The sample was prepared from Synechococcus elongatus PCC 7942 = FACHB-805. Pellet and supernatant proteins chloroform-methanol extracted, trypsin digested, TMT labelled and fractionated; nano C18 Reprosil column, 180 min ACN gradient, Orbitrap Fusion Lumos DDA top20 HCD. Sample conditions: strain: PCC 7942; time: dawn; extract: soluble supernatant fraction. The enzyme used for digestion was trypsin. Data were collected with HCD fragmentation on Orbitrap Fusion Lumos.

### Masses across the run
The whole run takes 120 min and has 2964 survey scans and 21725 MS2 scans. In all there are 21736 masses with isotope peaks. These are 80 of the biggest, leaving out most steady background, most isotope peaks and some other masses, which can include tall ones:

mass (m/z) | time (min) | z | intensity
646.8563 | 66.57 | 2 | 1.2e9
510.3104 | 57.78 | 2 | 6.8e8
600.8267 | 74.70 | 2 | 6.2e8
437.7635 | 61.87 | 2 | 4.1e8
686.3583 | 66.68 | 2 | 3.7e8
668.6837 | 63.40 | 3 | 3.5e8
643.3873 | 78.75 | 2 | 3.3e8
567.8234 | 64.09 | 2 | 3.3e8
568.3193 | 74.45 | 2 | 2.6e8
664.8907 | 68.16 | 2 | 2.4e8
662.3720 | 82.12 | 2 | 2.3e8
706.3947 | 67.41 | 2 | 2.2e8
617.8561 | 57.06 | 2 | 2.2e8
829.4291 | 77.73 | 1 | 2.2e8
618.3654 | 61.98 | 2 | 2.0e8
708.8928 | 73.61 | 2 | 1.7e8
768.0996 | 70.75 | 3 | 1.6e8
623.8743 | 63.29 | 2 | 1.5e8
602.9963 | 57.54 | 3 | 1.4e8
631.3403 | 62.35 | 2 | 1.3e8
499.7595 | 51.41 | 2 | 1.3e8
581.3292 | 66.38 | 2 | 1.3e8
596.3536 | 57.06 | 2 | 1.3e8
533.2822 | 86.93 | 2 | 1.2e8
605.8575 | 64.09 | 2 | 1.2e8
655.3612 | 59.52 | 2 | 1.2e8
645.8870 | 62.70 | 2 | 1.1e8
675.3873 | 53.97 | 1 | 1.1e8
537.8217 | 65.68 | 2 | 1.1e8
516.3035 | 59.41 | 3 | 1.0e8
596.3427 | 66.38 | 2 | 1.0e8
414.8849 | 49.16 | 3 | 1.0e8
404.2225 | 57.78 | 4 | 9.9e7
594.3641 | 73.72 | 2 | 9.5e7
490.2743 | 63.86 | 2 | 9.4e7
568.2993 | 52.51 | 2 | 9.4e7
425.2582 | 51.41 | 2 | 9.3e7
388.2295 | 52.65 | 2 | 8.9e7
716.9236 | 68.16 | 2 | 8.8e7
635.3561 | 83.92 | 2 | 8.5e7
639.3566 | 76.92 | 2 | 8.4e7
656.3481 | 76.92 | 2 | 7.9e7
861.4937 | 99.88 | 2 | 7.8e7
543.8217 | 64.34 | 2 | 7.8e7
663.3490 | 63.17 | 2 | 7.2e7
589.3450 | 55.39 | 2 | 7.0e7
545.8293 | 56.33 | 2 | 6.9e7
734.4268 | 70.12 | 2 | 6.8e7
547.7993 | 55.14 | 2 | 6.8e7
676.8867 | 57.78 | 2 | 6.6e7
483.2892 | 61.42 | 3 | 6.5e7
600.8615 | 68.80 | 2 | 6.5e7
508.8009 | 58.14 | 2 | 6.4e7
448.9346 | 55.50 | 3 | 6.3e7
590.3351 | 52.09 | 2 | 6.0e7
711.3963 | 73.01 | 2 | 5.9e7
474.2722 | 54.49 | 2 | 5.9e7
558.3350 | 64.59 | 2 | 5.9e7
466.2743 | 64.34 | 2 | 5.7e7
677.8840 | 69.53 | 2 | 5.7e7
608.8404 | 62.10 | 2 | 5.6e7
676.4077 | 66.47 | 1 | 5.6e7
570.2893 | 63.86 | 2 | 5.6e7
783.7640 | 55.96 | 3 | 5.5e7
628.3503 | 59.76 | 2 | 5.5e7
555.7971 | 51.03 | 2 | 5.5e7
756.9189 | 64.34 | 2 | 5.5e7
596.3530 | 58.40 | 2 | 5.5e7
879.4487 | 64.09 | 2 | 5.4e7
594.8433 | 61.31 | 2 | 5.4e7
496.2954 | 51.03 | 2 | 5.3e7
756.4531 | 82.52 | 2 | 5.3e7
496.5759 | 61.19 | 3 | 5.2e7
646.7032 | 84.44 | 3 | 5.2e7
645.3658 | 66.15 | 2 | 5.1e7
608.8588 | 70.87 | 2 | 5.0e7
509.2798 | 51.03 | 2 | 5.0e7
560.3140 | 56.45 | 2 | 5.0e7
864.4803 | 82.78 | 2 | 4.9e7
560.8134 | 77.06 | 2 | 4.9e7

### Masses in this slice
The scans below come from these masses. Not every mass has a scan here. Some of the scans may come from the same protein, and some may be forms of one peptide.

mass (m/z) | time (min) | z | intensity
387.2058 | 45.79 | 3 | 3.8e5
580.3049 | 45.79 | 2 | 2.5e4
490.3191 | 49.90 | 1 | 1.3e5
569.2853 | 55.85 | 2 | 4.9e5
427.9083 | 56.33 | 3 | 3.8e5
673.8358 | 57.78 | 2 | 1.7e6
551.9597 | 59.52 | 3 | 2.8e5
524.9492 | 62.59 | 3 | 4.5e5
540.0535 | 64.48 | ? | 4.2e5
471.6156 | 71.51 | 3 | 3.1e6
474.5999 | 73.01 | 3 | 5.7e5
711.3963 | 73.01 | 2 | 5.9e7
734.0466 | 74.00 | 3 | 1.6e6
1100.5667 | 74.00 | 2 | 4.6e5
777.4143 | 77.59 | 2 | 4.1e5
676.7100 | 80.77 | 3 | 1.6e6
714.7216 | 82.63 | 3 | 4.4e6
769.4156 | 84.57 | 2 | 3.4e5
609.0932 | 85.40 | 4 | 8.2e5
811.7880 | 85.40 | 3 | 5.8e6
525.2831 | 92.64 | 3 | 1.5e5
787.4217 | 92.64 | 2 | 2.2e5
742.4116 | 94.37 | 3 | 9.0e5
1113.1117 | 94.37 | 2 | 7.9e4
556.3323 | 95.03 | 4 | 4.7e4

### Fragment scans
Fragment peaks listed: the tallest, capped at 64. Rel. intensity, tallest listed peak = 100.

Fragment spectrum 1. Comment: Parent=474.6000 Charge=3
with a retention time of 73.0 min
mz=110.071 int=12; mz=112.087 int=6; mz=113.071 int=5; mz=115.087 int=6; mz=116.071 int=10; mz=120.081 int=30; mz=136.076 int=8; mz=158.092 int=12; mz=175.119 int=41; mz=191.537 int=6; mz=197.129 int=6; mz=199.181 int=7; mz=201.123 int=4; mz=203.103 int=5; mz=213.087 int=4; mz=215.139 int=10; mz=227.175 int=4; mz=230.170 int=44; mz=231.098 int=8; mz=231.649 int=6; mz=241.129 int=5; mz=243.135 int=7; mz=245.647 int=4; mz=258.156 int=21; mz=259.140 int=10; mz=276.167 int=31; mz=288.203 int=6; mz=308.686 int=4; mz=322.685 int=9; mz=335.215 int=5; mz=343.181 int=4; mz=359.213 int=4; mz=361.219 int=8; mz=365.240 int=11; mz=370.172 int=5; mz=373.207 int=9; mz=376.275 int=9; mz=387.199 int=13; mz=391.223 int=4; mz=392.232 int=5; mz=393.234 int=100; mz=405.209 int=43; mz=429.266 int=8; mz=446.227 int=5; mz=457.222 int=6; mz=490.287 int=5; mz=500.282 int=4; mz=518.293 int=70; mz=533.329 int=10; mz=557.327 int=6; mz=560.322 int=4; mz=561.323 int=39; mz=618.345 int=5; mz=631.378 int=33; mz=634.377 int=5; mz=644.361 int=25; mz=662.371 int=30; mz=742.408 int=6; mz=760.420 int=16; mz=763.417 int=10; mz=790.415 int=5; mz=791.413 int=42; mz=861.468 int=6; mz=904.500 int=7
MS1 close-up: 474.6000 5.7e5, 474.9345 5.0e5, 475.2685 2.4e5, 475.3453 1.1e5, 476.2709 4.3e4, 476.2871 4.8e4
Top candidate: (+229.16)-YPATELLETR - 0.99
Source protein: Nitroreductase (Synpcc7942_1659, Q31MN0)
Peak labels: 112.087 is imm(R-NH3) | 136.076 is imm(Y) | 158.092 is y(1)-NH3 | 175.119 is y(1) | 199.181 is internal LL-CO | 203.103 is internal TE-CO | 213.087 is internal TE-H2O | 215.139 is internal EL-CO | 227.175 is internal LL | 230.170 is cleaved tag | 231.098 is internal TE | 243.135 is internal EL | 258.156 is y(2)-H2O | 259.140 is y(2)-NH3 | 276.167 is y(2) | 365.240 is a(1) | 387.199 is y(3)-H2O | 393.234 is b(1) | 405.209 is y(3) | 490.287 is b(2) | 500.282 is y(4)-H2O | 518.293 is y(4) | 533.329 is a(3) | 561.323 is b(3) | 631.378 is y(5) | 634.377 is a(4) | 644.361 is b(4)-H2O | 662.371 is b(4) | 742.408 is y(6)-H2O | 760.420 is y(6) | 763.417 is a(5) | 791.413 is b(5) | 861.468 is y(7) | 904.500 is b(6)

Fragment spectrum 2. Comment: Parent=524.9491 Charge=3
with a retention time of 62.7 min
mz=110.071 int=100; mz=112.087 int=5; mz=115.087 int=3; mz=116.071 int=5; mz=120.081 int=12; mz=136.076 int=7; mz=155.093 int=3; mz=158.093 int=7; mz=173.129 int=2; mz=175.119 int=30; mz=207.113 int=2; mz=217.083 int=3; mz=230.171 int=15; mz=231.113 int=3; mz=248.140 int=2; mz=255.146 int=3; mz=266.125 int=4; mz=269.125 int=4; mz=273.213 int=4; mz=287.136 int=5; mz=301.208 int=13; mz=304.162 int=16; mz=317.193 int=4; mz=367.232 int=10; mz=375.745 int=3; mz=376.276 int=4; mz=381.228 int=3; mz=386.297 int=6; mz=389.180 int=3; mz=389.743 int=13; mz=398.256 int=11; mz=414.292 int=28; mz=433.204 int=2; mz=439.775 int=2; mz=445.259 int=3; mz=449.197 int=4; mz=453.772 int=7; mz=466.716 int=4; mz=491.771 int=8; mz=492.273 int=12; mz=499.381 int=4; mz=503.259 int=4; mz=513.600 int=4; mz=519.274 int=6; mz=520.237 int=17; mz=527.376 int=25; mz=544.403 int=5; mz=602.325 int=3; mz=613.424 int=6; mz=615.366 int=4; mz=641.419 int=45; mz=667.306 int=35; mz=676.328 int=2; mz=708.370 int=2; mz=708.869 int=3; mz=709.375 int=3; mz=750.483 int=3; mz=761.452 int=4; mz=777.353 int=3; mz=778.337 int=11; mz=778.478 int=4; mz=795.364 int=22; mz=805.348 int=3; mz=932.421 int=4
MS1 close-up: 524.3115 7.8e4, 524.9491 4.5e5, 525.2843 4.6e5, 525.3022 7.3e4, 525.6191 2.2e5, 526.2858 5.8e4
Top candidate: (+229.16)-ALLNHQFSEER - 0.99
Source protein: Protein splicing (Intein) site (Synpcc7942_1609, Q31MT0)
Peak labels: 110.071 is imm(H) | 112.087 is imm(R-NH3) | 120.081 is imm(F) | 158.093 is y(1)-NH3 | 175.119 is y(1) | 217.083 is internal SE | 230.171 is cleaved tag | 266.125 is internal HQ | 273.213 is a(1) | 287.136 is y(2)-NH3 | 301.208 is b(1) | 304.162 is y(2) | 381.228 is b(5)-NH3 2+ | 386.297 is a(2) | 389.180 is y(6)-H2O 2+ | 389.743 is b(5) 2+ | 414.292 is b(2) | 433.204 is y(3) | 445.259 is b(6)-NH3 2+ | 453.772 is b(6) 2+ | 466.716 is y(7) 2+ | 499.381 is a(3) | 519.274 is p-NH3 3+ | 520.237 is y(4) | 527.376 is b(3) | 613.424 is a(4) | 641.419 is b(4) | 667.306 is y(5) | 750.483 is a(5) | 761.452 is b(5)-NH3 | 777.353 is y(6)-H2O | 778.337 is y(6)-NH3 | 778.478 is b(5) | 795.364 is y(6) | 932.421 is y(7)

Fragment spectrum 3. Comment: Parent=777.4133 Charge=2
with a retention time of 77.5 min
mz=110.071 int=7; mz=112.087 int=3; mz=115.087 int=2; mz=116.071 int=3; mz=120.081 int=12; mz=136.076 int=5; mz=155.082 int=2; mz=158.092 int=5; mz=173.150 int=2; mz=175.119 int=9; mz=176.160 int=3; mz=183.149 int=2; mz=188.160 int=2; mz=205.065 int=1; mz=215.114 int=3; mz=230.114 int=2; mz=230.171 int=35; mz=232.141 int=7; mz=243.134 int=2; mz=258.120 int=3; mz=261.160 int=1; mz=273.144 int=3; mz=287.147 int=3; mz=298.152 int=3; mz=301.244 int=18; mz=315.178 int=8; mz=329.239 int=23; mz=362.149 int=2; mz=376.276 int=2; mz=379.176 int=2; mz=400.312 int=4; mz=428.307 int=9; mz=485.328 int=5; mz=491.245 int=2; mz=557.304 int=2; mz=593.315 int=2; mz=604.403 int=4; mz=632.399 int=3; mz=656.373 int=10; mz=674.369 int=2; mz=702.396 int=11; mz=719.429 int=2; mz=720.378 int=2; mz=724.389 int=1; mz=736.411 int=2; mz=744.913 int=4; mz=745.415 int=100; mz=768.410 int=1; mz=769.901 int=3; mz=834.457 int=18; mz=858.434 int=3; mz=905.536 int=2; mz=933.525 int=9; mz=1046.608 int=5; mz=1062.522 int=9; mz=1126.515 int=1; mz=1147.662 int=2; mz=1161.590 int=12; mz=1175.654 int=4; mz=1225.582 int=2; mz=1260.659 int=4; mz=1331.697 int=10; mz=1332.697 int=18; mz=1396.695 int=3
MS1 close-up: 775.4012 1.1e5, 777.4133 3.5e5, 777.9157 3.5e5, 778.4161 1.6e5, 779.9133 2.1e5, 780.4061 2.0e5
Top candidate: (+229.16)-VVGFSDVLEM(+15.99)GR - 0.99
Source protein: Long-chain-fatty-acid CoA ligase (Synpcc7942_0918, Q31PS1)
Peak labels: 112.087 is imm(R-NH3) | 120.081 is imm(F) | 158.092 is y(1)-NH3 | 175.119 is y(1) | 215.114 is y(2)-NH3 | 230.171 is cleaved tag | 232.141 is y(2) | 301.244 is a(1) | 315.178 is y(3)-CH4SO | 329.239 is b(1) | 362.149 is y(3)-NH3 | 379.176 is y(3) | 400.312 is a(2) | 428.307 is b(2) | 485.328 is b(3) | 557.304 is y(5)-CH4SO | 604.403 is a(4) | 632.399 is b(4) | 656.373 is y(6)-CH4SO | 719.429 is b(5) | 720.378 is y(6) | 745.415 is p-CH4SO 2+ | 768.410 is p-H2O 2+ | 834.457 is b(6) | 858.434 is y(8)-CH4SO | 905.536 is a(7) | 933.525 is b(7) | 1046.608 is b(8) | 1062.522 is y(10)-CH4SO | 1126.515 is y(10) | 1147.662 is a(9) | 1161.590 is y(11)-CH4SO | 1175.654 is b(9) | 1225.582 is y(11)

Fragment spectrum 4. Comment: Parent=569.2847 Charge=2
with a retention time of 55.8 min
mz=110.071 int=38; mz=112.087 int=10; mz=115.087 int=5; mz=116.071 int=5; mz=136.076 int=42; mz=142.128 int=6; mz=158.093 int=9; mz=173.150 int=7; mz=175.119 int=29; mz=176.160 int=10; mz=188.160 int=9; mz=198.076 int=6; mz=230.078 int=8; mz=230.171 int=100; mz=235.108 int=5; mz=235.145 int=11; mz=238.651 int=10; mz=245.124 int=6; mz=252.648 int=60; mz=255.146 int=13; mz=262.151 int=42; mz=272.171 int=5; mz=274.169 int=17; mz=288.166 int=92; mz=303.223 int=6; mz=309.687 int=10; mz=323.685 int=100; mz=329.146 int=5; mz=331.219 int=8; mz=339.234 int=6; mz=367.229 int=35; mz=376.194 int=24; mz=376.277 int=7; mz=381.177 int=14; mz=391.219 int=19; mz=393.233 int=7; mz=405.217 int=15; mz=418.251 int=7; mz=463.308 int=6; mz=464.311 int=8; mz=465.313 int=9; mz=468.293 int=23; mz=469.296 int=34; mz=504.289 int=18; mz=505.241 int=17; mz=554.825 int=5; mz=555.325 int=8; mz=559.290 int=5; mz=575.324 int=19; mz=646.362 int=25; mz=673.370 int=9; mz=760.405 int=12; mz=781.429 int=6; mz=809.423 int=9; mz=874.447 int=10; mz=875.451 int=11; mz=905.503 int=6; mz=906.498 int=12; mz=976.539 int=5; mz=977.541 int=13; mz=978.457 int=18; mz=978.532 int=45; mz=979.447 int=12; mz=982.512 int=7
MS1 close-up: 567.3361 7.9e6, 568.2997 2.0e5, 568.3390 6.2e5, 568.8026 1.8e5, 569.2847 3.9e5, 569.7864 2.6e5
Top candidate: no reliable match

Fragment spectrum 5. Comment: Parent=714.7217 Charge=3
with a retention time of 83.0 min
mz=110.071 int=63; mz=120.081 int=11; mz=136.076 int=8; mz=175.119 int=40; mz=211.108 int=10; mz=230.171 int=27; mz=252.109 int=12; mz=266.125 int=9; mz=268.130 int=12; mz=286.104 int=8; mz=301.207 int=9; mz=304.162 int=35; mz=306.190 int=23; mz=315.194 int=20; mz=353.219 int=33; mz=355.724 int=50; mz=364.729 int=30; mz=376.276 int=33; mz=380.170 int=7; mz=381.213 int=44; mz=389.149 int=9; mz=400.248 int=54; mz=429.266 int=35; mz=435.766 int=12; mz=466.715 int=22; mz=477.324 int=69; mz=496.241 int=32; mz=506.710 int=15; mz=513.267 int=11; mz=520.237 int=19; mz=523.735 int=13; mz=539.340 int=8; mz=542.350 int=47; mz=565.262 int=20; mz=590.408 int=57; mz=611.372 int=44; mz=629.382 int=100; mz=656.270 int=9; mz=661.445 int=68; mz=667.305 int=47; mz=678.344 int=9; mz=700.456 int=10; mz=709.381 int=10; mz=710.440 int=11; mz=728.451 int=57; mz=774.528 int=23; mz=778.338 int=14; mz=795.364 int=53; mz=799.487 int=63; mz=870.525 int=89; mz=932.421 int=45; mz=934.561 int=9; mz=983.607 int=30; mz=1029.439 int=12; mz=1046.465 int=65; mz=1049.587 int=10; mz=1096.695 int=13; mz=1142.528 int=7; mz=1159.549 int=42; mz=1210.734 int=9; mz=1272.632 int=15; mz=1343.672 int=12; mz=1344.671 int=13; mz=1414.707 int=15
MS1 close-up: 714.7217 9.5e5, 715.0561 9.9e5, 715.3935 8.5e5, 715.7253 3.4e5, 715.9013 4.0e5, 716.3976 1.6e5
Compared with scan 2, this peptide measures about 569.32 Da heavier. Recurring here: scan 2's b(1), y(1), y(2), y(4), y(5), y(6), y(7) and y(7) 2+. Shifted by that mass: that scan's b(2) to 983.607 (b(9) here), b(3) to 1096.695 (b(10) here), b(4) to 1210.734 (b(11) here).
Top candidate: (+229.16)-AGAISVAALLNHQFSEER - 0.99
Source protein: Protein splicing (Intein) site (Synpcc7942_1609, Q31MT0)
Peak labels: 110.071 is imm(H) | 120.081 is imm(F) | 175.119 is y(1) | 230.171 is cleaved tag | 252.109 is y(4)-NH3 2+ | 266.125 is internal HQ | 301.207 is b(1) | 304.162 is y(2) | 380.170 is internal NHQ | 429.266 is b(3) | 466.715 is y(7) 2+ | 520.237 is y(4) | 523.735 is y(8) 2+ | 542.350 is b(4) | 611.372 is b(5)-H2O | 629.382 is b(5) | 667.305 is y(5) | 700.456 is a(6) | 710.440 is b(6)-H2O | 728.451 is b(6) | 778.338 is y(6)-NH3 | 795.364 is y(6) | 799.487 is b(7) | 870.525 is b(8) | 932.421 is y(7) | 983.607 is b(9) | 1029.439 is y(8)-NH3 | 1046.465 is y(8) | 1096.695 is b(10) | 1142.528 is y(9)-NH3 | 1159.549 is y(9) | 1210.734 is b(11) | 1272.632 is y(10) | 1343.672 is y(11) | 1344.671 is y(11) isotope | 1414.707 is y(12)

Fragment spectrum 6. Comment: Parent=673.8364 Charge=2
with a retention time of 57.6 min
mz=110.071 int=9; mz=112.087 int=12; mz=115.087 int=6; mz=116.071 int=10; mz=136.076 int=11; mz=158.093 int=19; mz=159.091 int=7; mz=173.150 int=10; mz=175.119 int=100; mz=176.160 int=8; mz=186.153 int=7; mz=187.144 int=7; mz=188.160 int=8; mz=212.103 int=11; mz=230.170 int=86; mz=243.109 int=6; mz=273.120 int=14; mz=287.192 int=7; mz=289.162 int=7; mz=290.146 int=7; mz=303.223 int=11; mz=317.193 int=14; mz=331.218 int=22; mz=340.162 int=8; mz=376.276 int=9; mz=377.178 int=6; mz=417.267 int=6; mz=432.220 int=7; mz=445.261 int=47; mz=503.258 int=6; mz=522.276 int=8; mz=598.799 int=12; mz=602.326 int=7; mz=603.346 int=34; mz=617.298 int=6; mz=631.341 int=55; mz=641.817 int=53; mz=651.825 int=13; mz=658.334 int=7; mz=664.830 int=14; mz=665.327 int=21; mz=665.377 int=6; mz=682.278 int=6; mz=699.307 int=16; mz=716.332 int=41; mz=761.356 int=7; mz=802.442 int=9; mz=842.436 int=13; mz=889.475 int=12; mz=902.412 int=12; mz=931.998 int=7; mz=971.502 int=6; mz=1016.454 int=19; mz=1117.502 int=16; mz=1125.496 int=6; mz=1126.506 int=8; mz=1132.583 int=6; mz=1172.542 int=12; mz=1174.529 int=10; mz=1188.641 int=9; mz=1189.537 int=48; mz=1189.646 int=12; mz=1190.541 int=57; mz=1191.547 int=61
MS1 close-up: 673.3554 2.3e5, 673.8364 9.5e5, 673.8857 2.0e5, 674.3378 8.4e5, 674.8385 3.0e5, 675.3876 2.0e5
Top candidate: (+229.16)-TNWPNQSDR - 0.99
Source protein: Protein splicing (Intein) site (Synpcc7942_1609, Q31MT0)
Peak labels: 112.087 is imm(R-NH3) | 158.093 is y(1)-NH3 | 159.091 is imm(W) | 175.119 is y(1) | 212.103 is internal PN | 230.170 is cleaved tag | 243.109 is internal NQ | 273.120 is y(2)-NH3 | 290.146 is y(2) | 303.223 is a(1) | 331.218 is b(1) | 340.162 is internal PNQ | 377.178 is y(3) | 417.267 is a(2) | 445.261 is b(2) | 603.346 is a(3) | 631.341 is b(3) | 664.830 is p-H2O 2+ | 665.327 is p-NH3 2+ | 699.307 is y(6)-NH3 | 716.332 is y(6) | 842.436 is b(5) | 902.412 is y(7) | 1016.454 is y(8)

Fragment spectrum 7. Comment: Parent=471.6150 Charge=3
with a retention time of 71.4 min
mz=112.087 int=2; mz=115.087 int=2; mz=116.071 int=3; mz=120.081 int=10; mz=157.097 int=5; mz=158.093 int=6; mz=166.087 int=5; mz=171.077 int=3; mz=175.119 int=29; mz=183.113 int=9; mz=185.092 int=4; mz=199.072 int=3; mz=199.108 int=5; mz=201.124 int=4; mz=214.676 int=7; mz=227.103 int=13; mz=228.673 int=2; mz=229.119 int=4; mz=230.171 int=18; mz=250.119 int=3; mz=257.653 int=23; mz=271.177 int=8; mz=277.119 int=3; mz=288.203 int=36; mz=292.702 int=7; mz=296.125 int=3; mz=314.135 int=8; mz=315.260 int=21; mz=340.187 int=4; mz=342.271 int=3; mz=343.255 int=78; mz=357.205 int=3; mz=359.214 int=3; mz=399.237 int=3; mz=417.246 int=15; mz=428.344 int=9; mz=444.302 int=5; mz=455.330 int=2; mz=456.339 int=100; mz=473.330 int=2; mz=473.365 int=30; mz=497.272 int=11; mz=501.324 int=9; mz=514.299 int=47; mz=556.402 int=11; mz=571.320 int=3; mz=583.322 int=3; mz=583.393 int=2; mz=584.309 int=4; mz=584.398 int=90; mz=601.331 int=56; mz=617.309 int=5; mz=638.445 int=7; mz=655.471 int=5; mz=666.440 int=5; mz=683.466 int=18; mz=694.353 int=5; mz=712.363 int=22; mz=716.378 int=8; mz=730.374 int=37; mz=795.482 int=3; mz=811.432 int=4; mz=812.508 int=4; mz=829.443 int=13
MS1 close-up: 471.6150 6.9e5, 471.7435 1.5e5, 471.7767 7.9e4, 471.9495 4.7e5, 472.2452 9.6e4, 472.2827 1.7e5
Top candidate: (+229.16)-IIQVESPELR - 0.99
Source protein: Nitroreductase (Synpcc7942_1659, Q31MN0)
Peak labels: 112.087 is imm(R-NH3) | 157.097 is internal SP-CO | 158.093 is y(1)-NH3 | 175.119 is y(1) | 185.092 is internal SP | 199.108 is internal PE-CO | 201.124 is internal VE-CO | 227.103 is internal PE | 229.119 is internal VE | 230.171 is cleaved tag | 257.653 is y(4) 2+ | 271.177 is y(2)-NH3 | 288.203 is y(2) | 296.125 is internal ESP-H2O | 314.135 is internal ESP | 315.260 is a(1) | 340.187 is internal PEL | 343.255 is b(1) | 399.237 is y(3)-H2O | 417.246 is y(3) | 428.344 is a(2) | 456.339 is b(2) | 497.272 is y(4)-NH3 | 514.299 is y(4) | 556.402 is a(3) | 583.322 is y(5)-H2O | 584.309 is y(5)-NH3 | 584.398 is b(3) | 601.331 is y(5) | 655.471 is a(4) | 666.440 is b(4)-NH3 | 683.466 is b(4) | 712.363 is y(6)-H2O | 730.374 is y(6) | 795.482 is b(5)-NH3 | 811.432 is y(7)-H2O | 812.508 is b(5) | 829.443 is y(7)

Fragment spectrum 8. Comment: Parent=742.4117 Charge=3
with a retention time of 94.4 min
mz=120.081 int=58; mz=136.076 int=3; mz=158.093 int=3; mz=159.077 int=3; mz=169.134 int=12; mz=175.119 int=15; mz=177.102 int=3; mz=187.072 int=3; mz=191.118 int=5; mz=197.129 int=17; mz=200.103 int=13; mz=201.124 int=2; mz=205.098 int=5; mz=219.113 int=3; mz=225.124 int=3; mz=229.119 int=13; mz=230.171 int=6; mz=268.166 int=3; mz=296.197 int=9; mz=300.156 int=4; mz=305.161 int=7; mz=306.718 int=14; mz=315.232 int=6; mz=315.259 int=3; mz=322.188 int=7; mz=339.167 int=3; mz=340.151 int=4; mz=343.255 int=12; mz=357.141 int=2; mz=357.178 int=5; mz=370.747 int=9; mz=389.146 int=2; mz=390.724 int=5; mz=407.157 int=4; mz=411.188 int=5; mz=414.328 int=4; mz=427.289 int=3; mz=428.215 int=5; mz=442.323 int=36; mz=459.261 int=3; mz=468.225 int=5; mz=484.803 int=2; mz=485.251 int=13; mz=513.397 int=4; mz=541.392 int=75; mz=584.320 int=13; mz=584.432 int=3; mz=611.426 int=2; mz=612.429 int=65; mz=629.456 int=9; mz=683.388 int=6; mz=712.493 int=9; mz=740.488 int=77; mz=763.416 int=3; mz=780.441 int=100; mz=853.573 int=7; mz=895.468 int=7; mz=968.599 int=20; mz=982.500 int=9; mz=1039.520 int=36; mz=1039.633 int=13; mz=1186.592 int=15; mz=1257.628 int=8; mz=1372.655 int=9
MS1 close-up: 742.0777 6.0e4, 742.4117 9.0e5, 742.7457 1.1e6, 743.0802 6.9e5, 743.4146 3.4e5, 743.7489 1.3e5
Top candidate: (+229.16)-LVVAQIDAFGSDPVVYFR - 0.99
Source protein: Lipoprotein (Synpcc7942_0168, Q31RW9)
Peak labels: 120.081 is imm(F) | 136.076 is imm(Y) | 158.093 is y(1)-NH3 | 159.077 is internal DA-CO | 169.134 is internal PV-CO | 175.119 is y(1) | 177.102 is internal FG-CO | 187.072 is internal DA | 191.118 is internal AF-CO | 197.129 is internal PV | 200.103 is internal AQ | 201.124 is internal ID-CO | 205.098 is internal FG | 219.113 is internal AF | 229.119 is internal ID | 230.171 is cleaved tag | 296.197 is internal PVV | 300.156 is internal IDA | 305.161 is y(2)-NH3 | 315.259 is a(1) | 322.188 is y(2) | 343.255 is b(1) | 357.141 is internal GSDP | 357.178 is internal QID | 390.724 is y(6) 2+ | 407.157 is internal FGSD | 414.328 is a(2) | 428.215 is internal AQID | 442.323 is b(2) | 459.261 is internal PVVY | 468.225 is y(3)-NH3 | 485.251 is y(3) | 513.397 is a(3) | 541.392 is b(3) | 584.320 is y(4) | 584.432 is a(4) | 612.429 is b(4) | 683.388 is y(5) | 712.493 is a(5) | 740.488 is b(5) | 763.416 is y(6)-NH3 | 780.441 is y(6) | 853.573 is b(6) | 895.468 is y(7) | 968.599 is b(7) | 982.500 is y(8) | 1039.520 is y(9) | 1039.633 is b(8) | 1186.592 is y(10) | 1257.628 is y(11) | 1372.655 is y(12)

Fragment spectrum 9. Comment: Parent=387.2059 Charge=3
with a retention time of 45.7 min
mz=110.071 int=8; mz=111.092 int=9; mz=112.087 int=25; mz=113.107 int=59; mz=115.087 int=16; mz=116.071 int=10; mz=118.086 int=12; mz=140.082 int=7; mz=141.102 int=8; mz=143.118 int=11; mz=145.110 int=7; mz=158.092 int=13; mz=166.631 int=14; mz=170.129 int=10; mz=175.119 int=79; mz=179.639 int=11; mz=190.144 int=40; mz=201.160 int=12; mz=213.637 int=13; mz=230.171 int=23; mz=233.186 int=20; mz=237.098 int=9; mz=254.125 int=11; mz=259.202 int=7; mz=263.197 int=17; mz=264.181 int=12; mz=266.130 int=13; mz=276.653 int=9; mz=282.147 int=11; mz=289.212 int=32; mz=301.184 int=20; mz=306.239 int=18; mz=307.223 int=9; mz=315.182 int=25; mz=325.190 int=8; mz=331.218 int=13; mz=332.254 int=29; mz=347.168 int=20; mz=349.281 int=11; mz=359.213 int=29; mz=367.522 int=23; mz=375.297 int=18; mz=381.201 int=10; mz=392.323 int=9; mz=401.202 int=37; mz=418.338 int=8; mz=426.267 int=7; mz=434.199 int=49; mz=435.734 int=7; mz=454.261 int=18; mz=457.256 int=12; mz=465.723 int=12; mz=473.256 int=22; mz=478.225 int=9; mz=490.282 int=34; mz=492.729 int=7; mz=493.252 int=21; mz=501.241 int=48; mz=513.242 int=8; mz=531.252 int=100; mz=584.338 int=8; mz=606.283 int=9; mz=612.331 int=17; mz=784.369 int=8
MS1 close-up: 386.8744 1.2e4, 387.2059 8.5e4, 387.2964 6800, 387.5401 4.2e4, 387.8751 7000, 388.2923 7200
Top candidate: (+229.16)-ENRPSGDR - 0.95
Source protein: Long-chain-fatty-acid CoA ligase (Synpcc7942_0918, Q31PS1)
Peak labels: 112.087 is imm(R-NH3) | 158.092 is y(1)-NH3 | 175.119 is y(1) | 230.171 is cleaved tag | 266.130 is y(5) 2+ | 315.182 is b(3) 2+ | 331.218 is a(1) | 347.168 is y(3) | 359.213 is b(1) | 381.201 is p-H2O 3+ | 401.202 is y(7) 2+ | 434.199 is y(4) | 435.734 is b(6) 2+ | 473.256 is b(2) | 493.252 is b(7) 2+ | 513.242 is y(5)-H2O | 531.252 is y(5) | 612.331 is b(3)-NH3 | 784.369 is y(7)-NH3

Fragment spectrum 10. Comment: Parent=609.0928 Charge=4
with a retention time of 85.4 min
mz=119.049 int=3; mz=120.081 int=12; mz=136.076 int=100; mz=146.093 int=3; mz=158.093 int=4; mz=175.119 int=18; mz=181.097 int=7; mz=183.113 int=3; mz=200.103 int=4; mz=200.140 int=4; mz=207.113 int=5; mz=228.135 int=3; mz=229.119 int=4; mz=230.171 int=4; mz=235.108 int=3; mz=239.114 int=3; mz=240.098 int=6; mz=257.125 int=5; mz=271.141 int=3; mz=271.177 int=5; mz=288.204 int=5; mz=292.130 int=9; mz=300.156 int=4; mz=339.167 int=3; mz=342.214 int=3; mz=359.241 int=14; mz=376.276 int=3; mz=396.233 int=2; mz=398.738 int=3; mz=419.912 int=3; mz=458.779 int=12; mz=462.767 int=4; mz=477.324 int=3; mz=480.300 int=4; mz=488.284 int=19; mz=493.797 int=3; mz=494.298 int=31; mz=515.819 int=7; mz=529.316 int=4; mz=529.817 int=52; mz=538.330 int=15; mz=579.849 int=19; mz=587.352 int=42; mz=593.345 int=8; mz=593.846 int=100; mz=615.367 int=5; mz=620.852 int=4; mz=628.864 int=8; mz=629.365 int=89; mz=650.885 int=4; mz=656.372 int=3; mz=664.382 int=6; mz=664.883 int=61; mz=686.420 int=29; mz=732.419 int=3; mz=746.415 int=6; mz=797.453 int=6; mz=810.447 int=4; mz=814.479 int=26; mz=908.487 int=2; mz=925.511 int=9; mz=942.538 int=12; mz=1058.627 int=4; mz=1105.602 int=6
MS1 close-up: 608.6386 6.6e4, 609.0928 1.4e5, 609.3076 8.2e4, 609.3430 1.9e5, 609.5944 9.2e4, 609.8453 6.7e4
Top candidate: (+229.16)-K(+229.16)EAEAAQAAYQQVVEALR - 0.99
Source protein: UPF0367 protein Synpcc7942_1638 (Synpcc7942_1638, Q31MQ1) (or a close relative)
Peak labels: 136.076 is imm(Y) | 158.093 is y(1)-NH3 | 175.119 is y(1) | 200.103 is internal AQ | 200.140 is internal QV-CO | 207.113 is internal AY-CO | 228.135 is internal QV | 229.119 is internal VE | 230.171 is cleaved tag | 235.108 is internal AY | 257.125 is internal QQ | 271.141 is internal AAQ | 271.177 is y(2)-NH3 | 288.204 is y(2) | 292.130 is internal YQ | 300.156 is internal VEA | 342.214 is y(3)-NH3 | 359.241 is y(3) | 398.738 is y(7)-H2O 2+ | 458.779 is b(4) 2+ | 462.767 is y(8)-H2O 2+ | 488.284 is y(4) | 494.298 is b(5) 2+ | 529.817 is b(6) 2+ | 587.352 is y(5) | 593.846 is b(7) 2+ | 620.852 is b(8)-NH3 2+ | 629.365 is b(8) 2+ | 656.372 is b(9)-NH3 2+ | 664.883 is b(9) 2+ | 686.420 is y(6) | 746.415 is b(10) 2+ | 797.453 is y(7)-NH3 | 810.447 is b(11) 2+ | 814.479 is y(7) | 925.511 is y(8)-NH3 | 942.538 is y(8) | 1058.627 is b(6) | 1105.602 is y(9)

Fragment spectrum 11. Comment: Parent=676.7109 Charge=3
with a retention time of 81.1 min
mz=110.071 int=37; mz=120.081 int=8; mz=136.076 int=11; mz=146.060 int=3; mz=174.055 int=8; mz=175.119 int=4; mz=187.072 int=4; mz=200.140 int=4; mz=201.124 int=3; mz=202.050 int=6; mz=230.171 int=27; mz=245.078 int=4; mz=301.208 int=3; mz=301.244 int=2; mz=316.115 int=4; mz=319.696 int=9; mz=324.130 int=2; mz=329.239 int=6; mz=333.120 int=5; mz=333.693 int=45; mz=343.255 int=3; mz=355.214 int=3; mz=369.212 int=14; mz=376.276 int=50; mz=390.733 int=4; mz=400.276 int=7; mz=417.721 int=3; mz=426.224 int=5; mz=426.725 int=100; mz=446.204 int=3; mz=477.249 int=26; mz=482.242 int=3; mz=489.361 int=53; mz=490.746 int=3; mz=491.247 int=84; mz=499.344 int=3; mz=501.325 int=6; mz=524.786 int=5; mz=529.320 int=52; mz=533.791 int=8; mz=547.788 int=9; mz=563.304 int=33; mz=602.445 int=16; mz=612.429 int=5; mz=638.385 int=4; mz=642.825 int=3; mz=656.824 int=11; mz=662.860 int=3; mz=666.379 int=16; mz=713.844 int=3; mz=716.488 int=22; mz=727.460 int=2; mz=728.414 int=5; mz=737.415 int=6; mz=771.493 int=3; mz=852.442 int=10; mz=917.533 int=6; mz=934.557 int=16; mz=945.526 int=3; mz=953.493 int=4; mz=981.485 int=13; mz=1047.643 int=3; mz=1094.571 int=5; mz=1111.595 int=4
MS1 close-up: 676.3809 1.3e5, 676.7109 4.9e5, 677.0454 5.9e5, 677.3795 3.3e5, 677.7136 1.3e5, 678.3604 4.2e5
Top candidate: (+229.16)-VAEHADEIW(+31.99)NLLK(+229.16) - 0.90
Source protein: Ferredoxin--NADP reductase (Synpcc7942_0978, Q31PL1)
Peak labels: 110.071 is imm(H) | 187.072 is internal AD | 230.171 is cleaved tag | 245.078 is internal DE | 301.244 is a(1) | 316.115 is internal ADE | 324.130 is internal HAD | 329.239 is b(1) | 333.120 is internal W(+31.99)N | 333.693 is b(4) 2+ | 369.212 is b(5) 2+ | 376.276 is y(1) | 400.276 is b(2) | 417.721 is b(6)-H2O 2+ | 426.725 is b(6) 2+ | 446.204 is internal IW(+31.99)N | 482.242 is b(7)-H2O 2+ | 489.361 is y(2) | 491.247 is b(7) 2+ | 501.325 is a(3) | 529.320 is b(3) | 547.788 is b(8) 2+ | 602.445 is y(3) | 638.385 is a(4) | 656.824 is b(9) 2+ | 666.379 is b(4) | 713.844 is b(10) 2+ | 716.488 is y(4) | 737.415 is b(5) | 852.442 is b(6) | 917.533 is y(5)-NH3 | 934.557 is y(5) | 953.493 is a(7) | 981.485 is b(7) | 1047.643 is y(6) | 1094.571 is b(8)

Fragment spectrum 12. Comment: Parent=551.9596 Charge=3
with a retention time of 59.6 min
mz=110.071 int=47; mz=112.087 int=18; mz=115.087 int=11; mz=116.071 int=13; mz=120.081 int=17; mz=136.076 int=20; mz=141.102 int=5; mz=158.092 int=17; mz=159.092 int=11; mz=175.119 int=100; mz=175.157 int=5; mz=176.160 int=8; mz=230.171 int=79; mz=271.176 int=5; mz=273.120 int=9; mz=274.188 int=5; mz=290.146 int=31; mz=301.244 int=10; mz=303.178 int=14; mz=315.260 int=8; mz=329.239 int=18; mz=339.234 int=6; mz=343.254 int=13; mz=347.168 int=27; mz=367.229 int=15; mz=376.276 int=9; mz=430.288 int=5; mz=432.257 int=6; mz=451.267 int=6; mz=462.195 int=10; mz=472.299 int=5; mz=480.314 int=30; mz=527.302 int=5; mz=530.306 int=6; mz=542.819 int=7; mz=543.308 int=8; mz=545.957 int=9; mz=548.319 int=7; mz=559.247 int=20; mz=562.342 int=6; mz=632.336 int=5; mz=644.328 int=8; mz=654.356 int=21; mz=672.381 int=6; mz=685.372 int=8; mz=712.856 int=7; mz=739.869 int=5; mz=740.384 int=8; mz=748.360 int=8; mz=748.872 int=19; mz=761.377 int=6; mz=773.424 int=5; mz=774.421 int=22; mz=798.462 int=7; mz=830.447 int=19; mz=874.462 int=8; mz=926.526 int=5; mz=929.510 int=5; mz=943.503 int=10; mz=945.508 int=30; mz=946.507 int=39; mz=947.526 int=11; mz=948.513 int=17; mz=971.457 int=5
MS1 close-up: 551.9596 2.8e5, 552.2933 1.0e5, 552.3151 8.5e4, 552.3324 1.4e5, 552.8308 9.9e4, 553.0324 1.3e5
Top candidate: (+229.16)-HLWSSVRPN(+0.98)GDR - 0.99
Source protein: Glutamate--cysteine ligase, putative (Synpcc7942_2253, Q31KY6)
Peak labels: 110.071 is imm(H) | 112.087 is imm(R-NH3) | 158.092 is y(1)-NH3 | 159.092 is imm(W) | 175.119 is y(1) | 230.171 is cleaved tag | 273.120 is y(2)-NH3 | 290.146 is y(2) | 339.234 is a(1) | 347.168 is y(3) | 367.229 is b(1) | 462.195 is y(4) | 480.314 is b(2) | 545.957 is p-H2O 3+ | 548.319 is b(7) 2+ | 559.247 is y(5) | 644.328 is y(11) 2+ | 654.356 is b(9) 2+ | 740.384 is b(11) 2+ | 971.457 is y(9)-NH3

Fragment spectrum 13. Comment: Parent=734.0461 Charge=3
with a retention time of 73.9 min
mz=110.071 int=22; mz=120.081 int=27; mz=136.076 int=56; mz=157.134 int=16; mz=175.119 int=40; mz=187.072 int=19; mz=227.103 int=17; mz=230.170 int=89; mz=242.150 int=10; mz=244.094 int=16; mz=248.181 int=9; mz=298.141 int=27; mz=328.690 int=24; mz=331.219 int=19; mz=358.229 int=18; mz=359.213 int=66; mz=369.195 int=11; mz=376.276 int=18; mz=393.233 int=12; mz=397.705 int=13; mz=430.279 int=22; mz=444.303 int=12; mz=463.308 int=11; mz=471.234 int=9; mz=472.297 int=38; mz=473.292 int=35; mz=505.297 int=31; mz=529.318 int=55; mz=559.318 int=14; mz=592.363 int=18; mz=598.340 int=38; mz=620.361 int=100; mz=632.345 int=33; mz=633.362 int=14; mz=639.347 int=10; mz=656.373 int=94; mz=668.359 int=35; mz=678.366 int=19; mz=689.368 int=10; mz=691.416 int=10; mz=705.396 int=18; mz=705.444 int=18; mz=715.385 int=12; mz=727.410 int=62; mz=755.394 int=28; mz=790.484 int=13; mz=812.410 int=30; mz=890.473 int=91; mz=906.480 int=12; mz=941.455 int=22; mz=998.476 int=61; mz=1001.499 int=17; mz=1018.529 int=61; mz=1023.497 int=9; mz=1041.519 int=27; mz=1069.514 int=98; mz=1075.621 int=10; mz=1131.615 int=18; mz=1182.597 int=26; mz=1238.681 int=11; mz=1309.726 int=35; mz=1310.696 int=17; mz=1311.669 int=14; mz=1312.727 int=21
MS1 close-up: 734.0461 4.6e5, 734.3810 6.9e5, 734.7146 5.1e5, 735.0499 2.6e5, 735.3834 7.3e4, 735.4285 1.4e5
Top candidate: (+229.16)-QFYSGEGAIQYAPEAIAR - 0.99
Source protein: Protein splicing (Intein) site (Synpcc7942_1609, Q31MT0)
Peak labels: 120.081 is imm(F) | 136.076 is imm(Y) | 175.119 is y(1) | 187.072 is internal GE | 227.103 is internal PE | 230.170 is cleaved tag | 242.150 is internal IQ | 244.094 is internal GEG | 298.141 is internal APE | 328.690 is y(6) 2+ | 358.229 is b(1) | 430.279 is y(4) | 505.297 is b(2) | 559.318 is y(5) | 639.347 is y(6)-NH3 | 656.373 is y(6) | 668.359 is b(3) | 727.410 is y(7) | 755.394 is b(4) | 812.410 is b(5) | 890.473 is y(8) | 941.455 is b(6) | 998.476 is b(7) | 1001.499 is y(9)-NH3 | 1018.529 is y(9) | 1041.519 is a(8) | 1069.514 is b(8) | 1131.615 is y(10) | 1182.597 is b(9)

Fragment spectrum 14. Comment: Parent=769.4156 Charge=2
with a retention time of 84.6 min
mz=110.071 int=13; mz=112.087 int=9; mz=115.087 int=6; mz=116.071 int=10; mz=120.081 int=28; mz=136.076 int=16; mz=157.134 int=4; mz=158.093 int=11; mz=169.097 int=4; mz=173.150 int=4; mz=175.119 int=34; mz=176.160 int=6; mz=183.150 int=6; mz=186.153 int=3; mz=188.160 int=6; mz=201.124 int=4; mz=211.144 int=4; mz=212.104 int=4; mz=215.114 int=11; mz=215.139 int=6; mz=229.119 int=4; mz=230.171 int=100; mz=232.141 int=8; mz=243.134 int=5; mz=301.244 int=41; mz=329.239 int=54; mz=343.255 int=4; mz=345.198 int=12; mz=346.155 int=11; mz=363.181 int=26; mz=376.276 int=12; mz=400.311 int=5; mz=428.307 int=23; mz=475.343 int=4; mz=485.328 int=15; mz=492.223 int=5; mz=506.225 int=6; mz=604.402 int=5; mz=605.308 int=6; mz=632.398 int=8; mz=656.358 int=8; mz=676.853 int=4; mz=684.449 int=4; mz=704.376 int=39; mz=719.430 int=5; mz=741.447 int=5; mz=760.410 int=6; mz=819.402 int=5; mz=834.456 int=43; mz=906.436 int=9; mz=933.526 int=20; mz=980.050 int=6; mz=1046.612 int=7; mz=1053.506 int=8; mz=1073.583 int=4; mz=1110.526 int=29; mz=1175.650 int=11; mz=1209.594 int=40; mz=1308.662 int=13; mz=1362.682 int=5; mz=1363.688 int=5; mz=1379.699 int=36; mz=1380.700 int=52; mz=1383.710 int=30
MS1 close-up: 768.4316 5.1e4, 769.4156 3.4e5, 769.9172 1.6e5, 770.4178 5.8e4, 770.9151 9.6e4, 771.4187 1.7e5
Relative to scan 3, the neutral mass is about 16.00 Da lighter. Recurring here: scan 3's b(4), b(5), b(6), b(7), b(8), b(9), y(1) and y(2). Shifted by that mass: scan 3's y(3) to 363.181, y(6) to 704.376, y(10) to 1110.526, y(11) to 1209.594.
Top candidate: (+229.16)-VVGFSDVLEMGR - 0.99
Source protein: Long-chain-fatty-acid CoA ligase (Synpcc7942_0918, Q31PS1)
Peak labels: 112.087 is imm(R-NH3) | 120.081 is imm(F) | 158.093 is y(1)-NH3 | 175.119 is y(1) | 215.114 is y(2)-NH3 | 215.139 is internal LE-CO | 230.171 is cleaved tag | 232.141 is y(2) | 243.134 is internal LE | 301.244 is a(1) | 329.239 is b(1) | 346.155 is y(3)-NH3 | 363.181 is y(3) | 400.311 is a(2) | 428.307 is b(2) | 485.328 is b(3) | 492.223 is y(4) | 604.402 is a(4) | 605.308 is y(5) | 632.398 is b(4) | 704.376 is y(6) | 719.430 is b(5) | 760.410 is p-H2O 2+ | 819.402 is y(7) | 834.456 is b(6) | 906.436 is y(8) | 933.526 is b(7) | 1046.612 is b(8) | 1053.506 is y(9) | 1110.526 is y(10) | 1175.650 is b(9) | 1209.594 is y(11)

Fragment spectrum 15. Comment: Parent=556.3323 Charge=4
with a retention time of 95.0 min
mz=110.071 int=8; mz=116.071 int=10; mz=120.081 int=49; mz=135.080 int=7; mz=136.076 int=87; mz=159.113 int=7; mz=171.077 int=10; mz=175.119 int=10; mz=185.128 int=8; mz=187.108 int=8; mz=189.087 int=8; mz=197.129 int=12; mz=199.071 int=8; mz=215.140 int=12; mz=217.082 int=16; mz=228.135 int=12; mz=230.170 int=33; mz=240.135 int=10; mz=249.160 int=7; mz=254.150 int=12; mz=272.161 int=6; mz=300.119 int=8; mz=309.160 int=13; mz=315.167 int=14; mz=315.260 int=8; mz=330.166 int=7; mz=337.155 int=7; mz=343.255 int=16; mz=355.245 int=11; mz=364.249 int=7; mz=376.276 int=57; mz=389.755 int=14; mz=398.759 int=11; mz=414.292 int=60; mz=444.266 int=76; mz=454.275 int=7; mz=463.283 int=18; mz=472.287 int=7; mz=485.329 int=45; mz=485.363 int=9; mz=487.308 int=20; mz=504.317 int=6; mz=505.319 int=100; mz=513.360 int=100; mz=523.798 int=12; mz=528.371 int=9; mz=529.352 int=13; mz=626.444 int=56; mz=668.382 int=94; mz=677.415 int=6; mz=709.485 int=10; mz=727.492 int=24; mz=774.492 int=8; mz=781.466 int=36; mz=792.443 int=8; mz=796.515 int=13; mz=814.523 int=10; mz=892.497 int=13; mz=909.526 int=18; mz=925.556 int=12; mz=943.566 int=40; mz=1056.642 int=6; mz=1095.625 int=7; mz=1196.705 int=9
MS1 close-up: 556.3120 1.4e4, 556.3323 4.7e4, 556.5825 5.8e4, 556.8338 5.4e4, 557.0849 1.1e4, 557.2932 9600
Top candidate: (+229.16)-LAVLTSEIASVQLYEK(+229.16) - 0.99
Source protein: UPF0367 protein Synpcc7942_1638 (Synpcc7942_1638, Q31MQ1)
Peak labels: 136.076 is imm(Y) | 159.113 is internal SV-CO | 171.077 is internal TS-H2O | 185.128 is internal IA | 187.108 is internal SV | 189.087 is internal TS | 197.129 is internal LT-H2O | 199.071 is internal SE-H2O | 215.140 is internal LT | 217.082 is internal SE | 228.135 is internal VQ | 230.170 is cleaved tag | 254.150 is internal IAS-H2O | 272.161 is internal IAS | 315.167 is internal SVQ | 315.260 is a(1) | 330.166 is internal SEI | 343.255 is b(1) | 376.276 is y(1) | 414.292 is b(2) | 485.363 is a(3) | 487.308 is y(2)-H2O | 505.319 is y(2) | 513.360 is b(3) | 626.444 is b(4) | 668.382 is y(3) | 709.485 is b(5)-H2O | 727.492 is b(5) | 781.466 is y(4) | 796.515 is b(6)-H2O | 814.523 is b(6) | 892.497 is y(5)-NH3 | 909.526 is y(5) | 925.556 is b(7)-H2O | 943.566 is b(7) | 1056.642 is b(8) | 1095.625 is y(7) | 1196.705 is b(10)-H2O

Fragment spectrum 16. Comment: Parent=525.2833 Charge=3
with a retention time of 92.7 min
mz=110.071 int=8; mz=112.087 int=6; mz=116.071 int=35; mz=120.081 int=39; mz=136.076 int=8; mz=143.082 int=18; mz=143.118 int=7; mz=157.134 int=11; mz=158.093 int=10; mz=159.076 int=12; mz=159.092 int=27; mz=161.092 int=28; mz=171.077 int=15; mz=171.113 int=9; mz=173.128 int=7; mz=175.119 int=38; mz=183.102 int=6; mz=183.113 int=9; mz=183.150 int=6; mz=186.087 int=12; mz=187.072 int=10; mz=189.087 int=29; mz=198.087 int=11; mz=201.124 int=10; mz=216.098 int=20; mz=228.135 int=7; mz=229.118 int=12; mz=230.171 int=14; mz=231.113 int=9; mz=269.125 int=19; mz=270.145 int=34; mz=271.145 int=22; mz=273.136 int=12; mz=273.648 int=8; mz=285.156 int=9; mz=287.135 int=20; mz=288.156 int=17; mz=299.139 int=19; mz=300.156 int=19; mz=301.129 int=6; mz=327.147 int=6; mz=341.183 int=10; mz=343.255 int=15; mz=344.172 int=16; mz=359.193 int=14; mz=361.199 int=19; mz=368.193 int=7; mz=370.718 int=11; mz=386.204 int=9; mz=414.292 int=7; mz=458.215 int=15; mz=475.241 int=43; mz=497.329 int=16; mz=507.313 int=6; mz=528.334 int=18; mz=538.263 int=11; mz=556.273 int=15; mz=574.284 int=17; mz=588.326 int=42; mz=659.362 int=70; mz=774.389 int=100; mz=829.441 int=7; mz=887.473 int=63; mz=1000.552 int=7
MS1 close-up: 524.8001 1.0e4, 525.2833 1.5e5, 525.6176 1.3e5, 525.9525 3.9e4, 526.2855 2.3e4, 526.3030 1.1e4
Top candidate: STVANTLLDALNWR - 0.99
Source protein: Nitroreductase (Synpcc7942_1659, Q31MN0)
Peak labels: 112.087 is imm(R-NH3) | 143.118 is internal VA-CO | 158.093 is y(1)-NH3 | 159.076 is internal DA-CO | 159.092 is imm(W) | 161.092 is a(2) | 171.077 is b(2)-H2O | 171.113 is internal VA | 173.128 is internal TV-CO | 175.119 is y(1) | 183.113 is internal TV-H2O | 186.087 is internal AN | 187.072 is internal DA | 189.087 is b(2) | 198.087 is internal NT-H2O | 201.124 is internal TV | 216.098 is internal NT | 228.135 is internal LN | 229.118 is internal LD | 269.125 is internal ANT-H2O | 270.145 is b(3)-H2O | 273.136 is internal NW-CO | 285.156 is internal VAN | 287.135 is internal ANT | 288.156 is b(3) | 300.156 is internal LDA | 301.129 is internal NW | 341.183 is b(4)-H2O | 344.172 is y(2)-NH3 | 359.193 is b(4) | 361.199 is y(2) | 386.204 is internal TVAN | 458.215 is y(3)-NH3 | 475.241 is y(3) | 556.273 is b(6)-H2O | 574.284 is b(6) | 588.326 is y(4) | 659.362 is y(5) | 774.389 is y(6) | 887.473 is y(7) | 1000.552 is y(8)

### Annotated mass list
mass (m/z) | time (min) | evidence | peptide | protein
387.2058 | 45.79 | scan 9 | (+229.16)-ENRPSGDR | Long-chain-fatty-acid CoA ligase (Q31PS1)
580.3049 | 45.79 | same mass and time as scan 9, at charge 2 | (+229.16)-ENRPSGDR | Long-chain-fatty-acid CoA ligase (Q31PS1)
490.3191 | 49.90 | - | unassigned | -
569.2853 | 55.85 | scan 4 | unassigned | -
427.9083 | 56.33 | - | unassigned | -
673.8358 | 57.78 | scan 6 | (+229.16)-TNWPNQSDR | Protein splicing (Intein) site (Q31MT0)
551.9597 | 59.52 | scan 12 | (+229.16)-HLWSSVRPN(+0.98)GDR | Glutamate--cysteine ligase, putative (Q31KY6)
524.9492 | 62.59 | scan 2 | (+229.16)-ALLNHQFSEER | Protein splicing (Intein) site (Q31MT0)
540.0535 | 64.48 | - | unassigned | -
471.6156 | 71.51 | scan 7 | (+229.16)-IIQVESPELR | Nitroreductase (Q31MN0)
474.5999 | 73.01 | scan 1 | (+229.16)-YPATELLETR | Nitroreductase (Q31MN0)
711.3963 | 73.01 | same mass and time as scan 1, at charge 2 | (+229.16)-YPATELLETR | Nitroreductase (Q31MN0)
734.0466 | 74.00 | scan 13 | (+229.16)-QFYSGEGAIQYAPEAIAR | Protein splicing (Intein) site (Q31MT0)
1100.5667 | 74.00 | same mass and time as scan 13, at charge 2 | (+229.16)-QFYSGEGAIQYAPEAIAR | Protein splicing (Intein) site (Q31MT0)
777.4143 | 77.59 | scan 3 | (+229.16)-VVGFSDVLEM(+15.99)GR | Long-chain-fatty-acid CoA ligase (Q31PS1)
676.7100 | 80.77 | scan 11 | (+229.16)-VAEHADEIW(+31.99)NLLK(+229.16) | Ferredoxin--NADP reductase (Q31PL1)
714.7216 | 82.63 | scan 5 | (+229.16)-AGAISVAALLNHQFSEER | Protein splicing (Intein) site (Q31MT0)
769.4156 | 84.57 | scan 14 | (+229.16)-VVGFSDVLEMGR | Long-chain-fatty-acid CoA ligase (Q31PS1)
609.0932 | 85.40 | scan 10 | (+229.16)-K(+229.16)EAEAAQAAYQQVVEALR | Synpcc7942_1638 (or a close relative)
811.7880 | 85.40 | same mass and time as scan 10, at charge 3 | (+229.16)-K(+229.16)EAEAAQAAYQQVVEALR | Synpcc7942_1638 (or a close relative)
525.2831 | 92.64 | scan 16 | STVANTLLDALNWR | Nitroreductase (Q31MN0)
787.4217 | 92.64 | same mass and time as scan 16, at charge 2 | STVANTLLDALNWR | Nitroreductase (Q31MN0)
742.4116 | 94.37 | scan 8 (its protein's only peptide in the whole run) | (+229.16)-LVVAQIDAFGSDPVVYFR | Lipoprotein (Q31RW9) (rests on one peptide)
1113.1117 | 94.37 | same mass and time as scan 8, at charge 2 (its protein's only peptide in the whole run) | (+229.16)-LVVAQIDAFGSDPVVYFR | Lipoprotein (Q31RW9) (rests on one peptide)
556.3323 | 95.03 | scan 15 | (+229.16)-LAVLTSEIASVQLYEK(+229.16) | Synpcc7942_1638

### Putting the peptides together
- Scans 1, 7 and 16: 3 peptides of Nitroreductase (Synpcc7942_1659, Q31MN0). These scans cover residues 2-15, 53-62 and 206-215 of its 215 residues.
- Scans 2, 5, 6 and 13: 4 peptides of Protein splicing (Intein) site (Synpcc7942_1609, Q31MT0). These scans cover residues 338-355, 388-396 and 814-831 of its 1137 residues.
- Scans 3, 9 and 14: 2 peptides of Long-chain-fatty-acid CoA ligase (Synpcc7942_0918, Q31PS1). These scans cover residues 179-190 and 454-461 of its 649 residues.
- Scans 10 and 15: 2 peptides of UPF0367 protein Synpcc7942_1638 (Synpcc7942_1638, Q31MQ1). These scans cover residues 20-37 and 56-71 of its 88 residues. 1 of the peptides could also come from a close relative.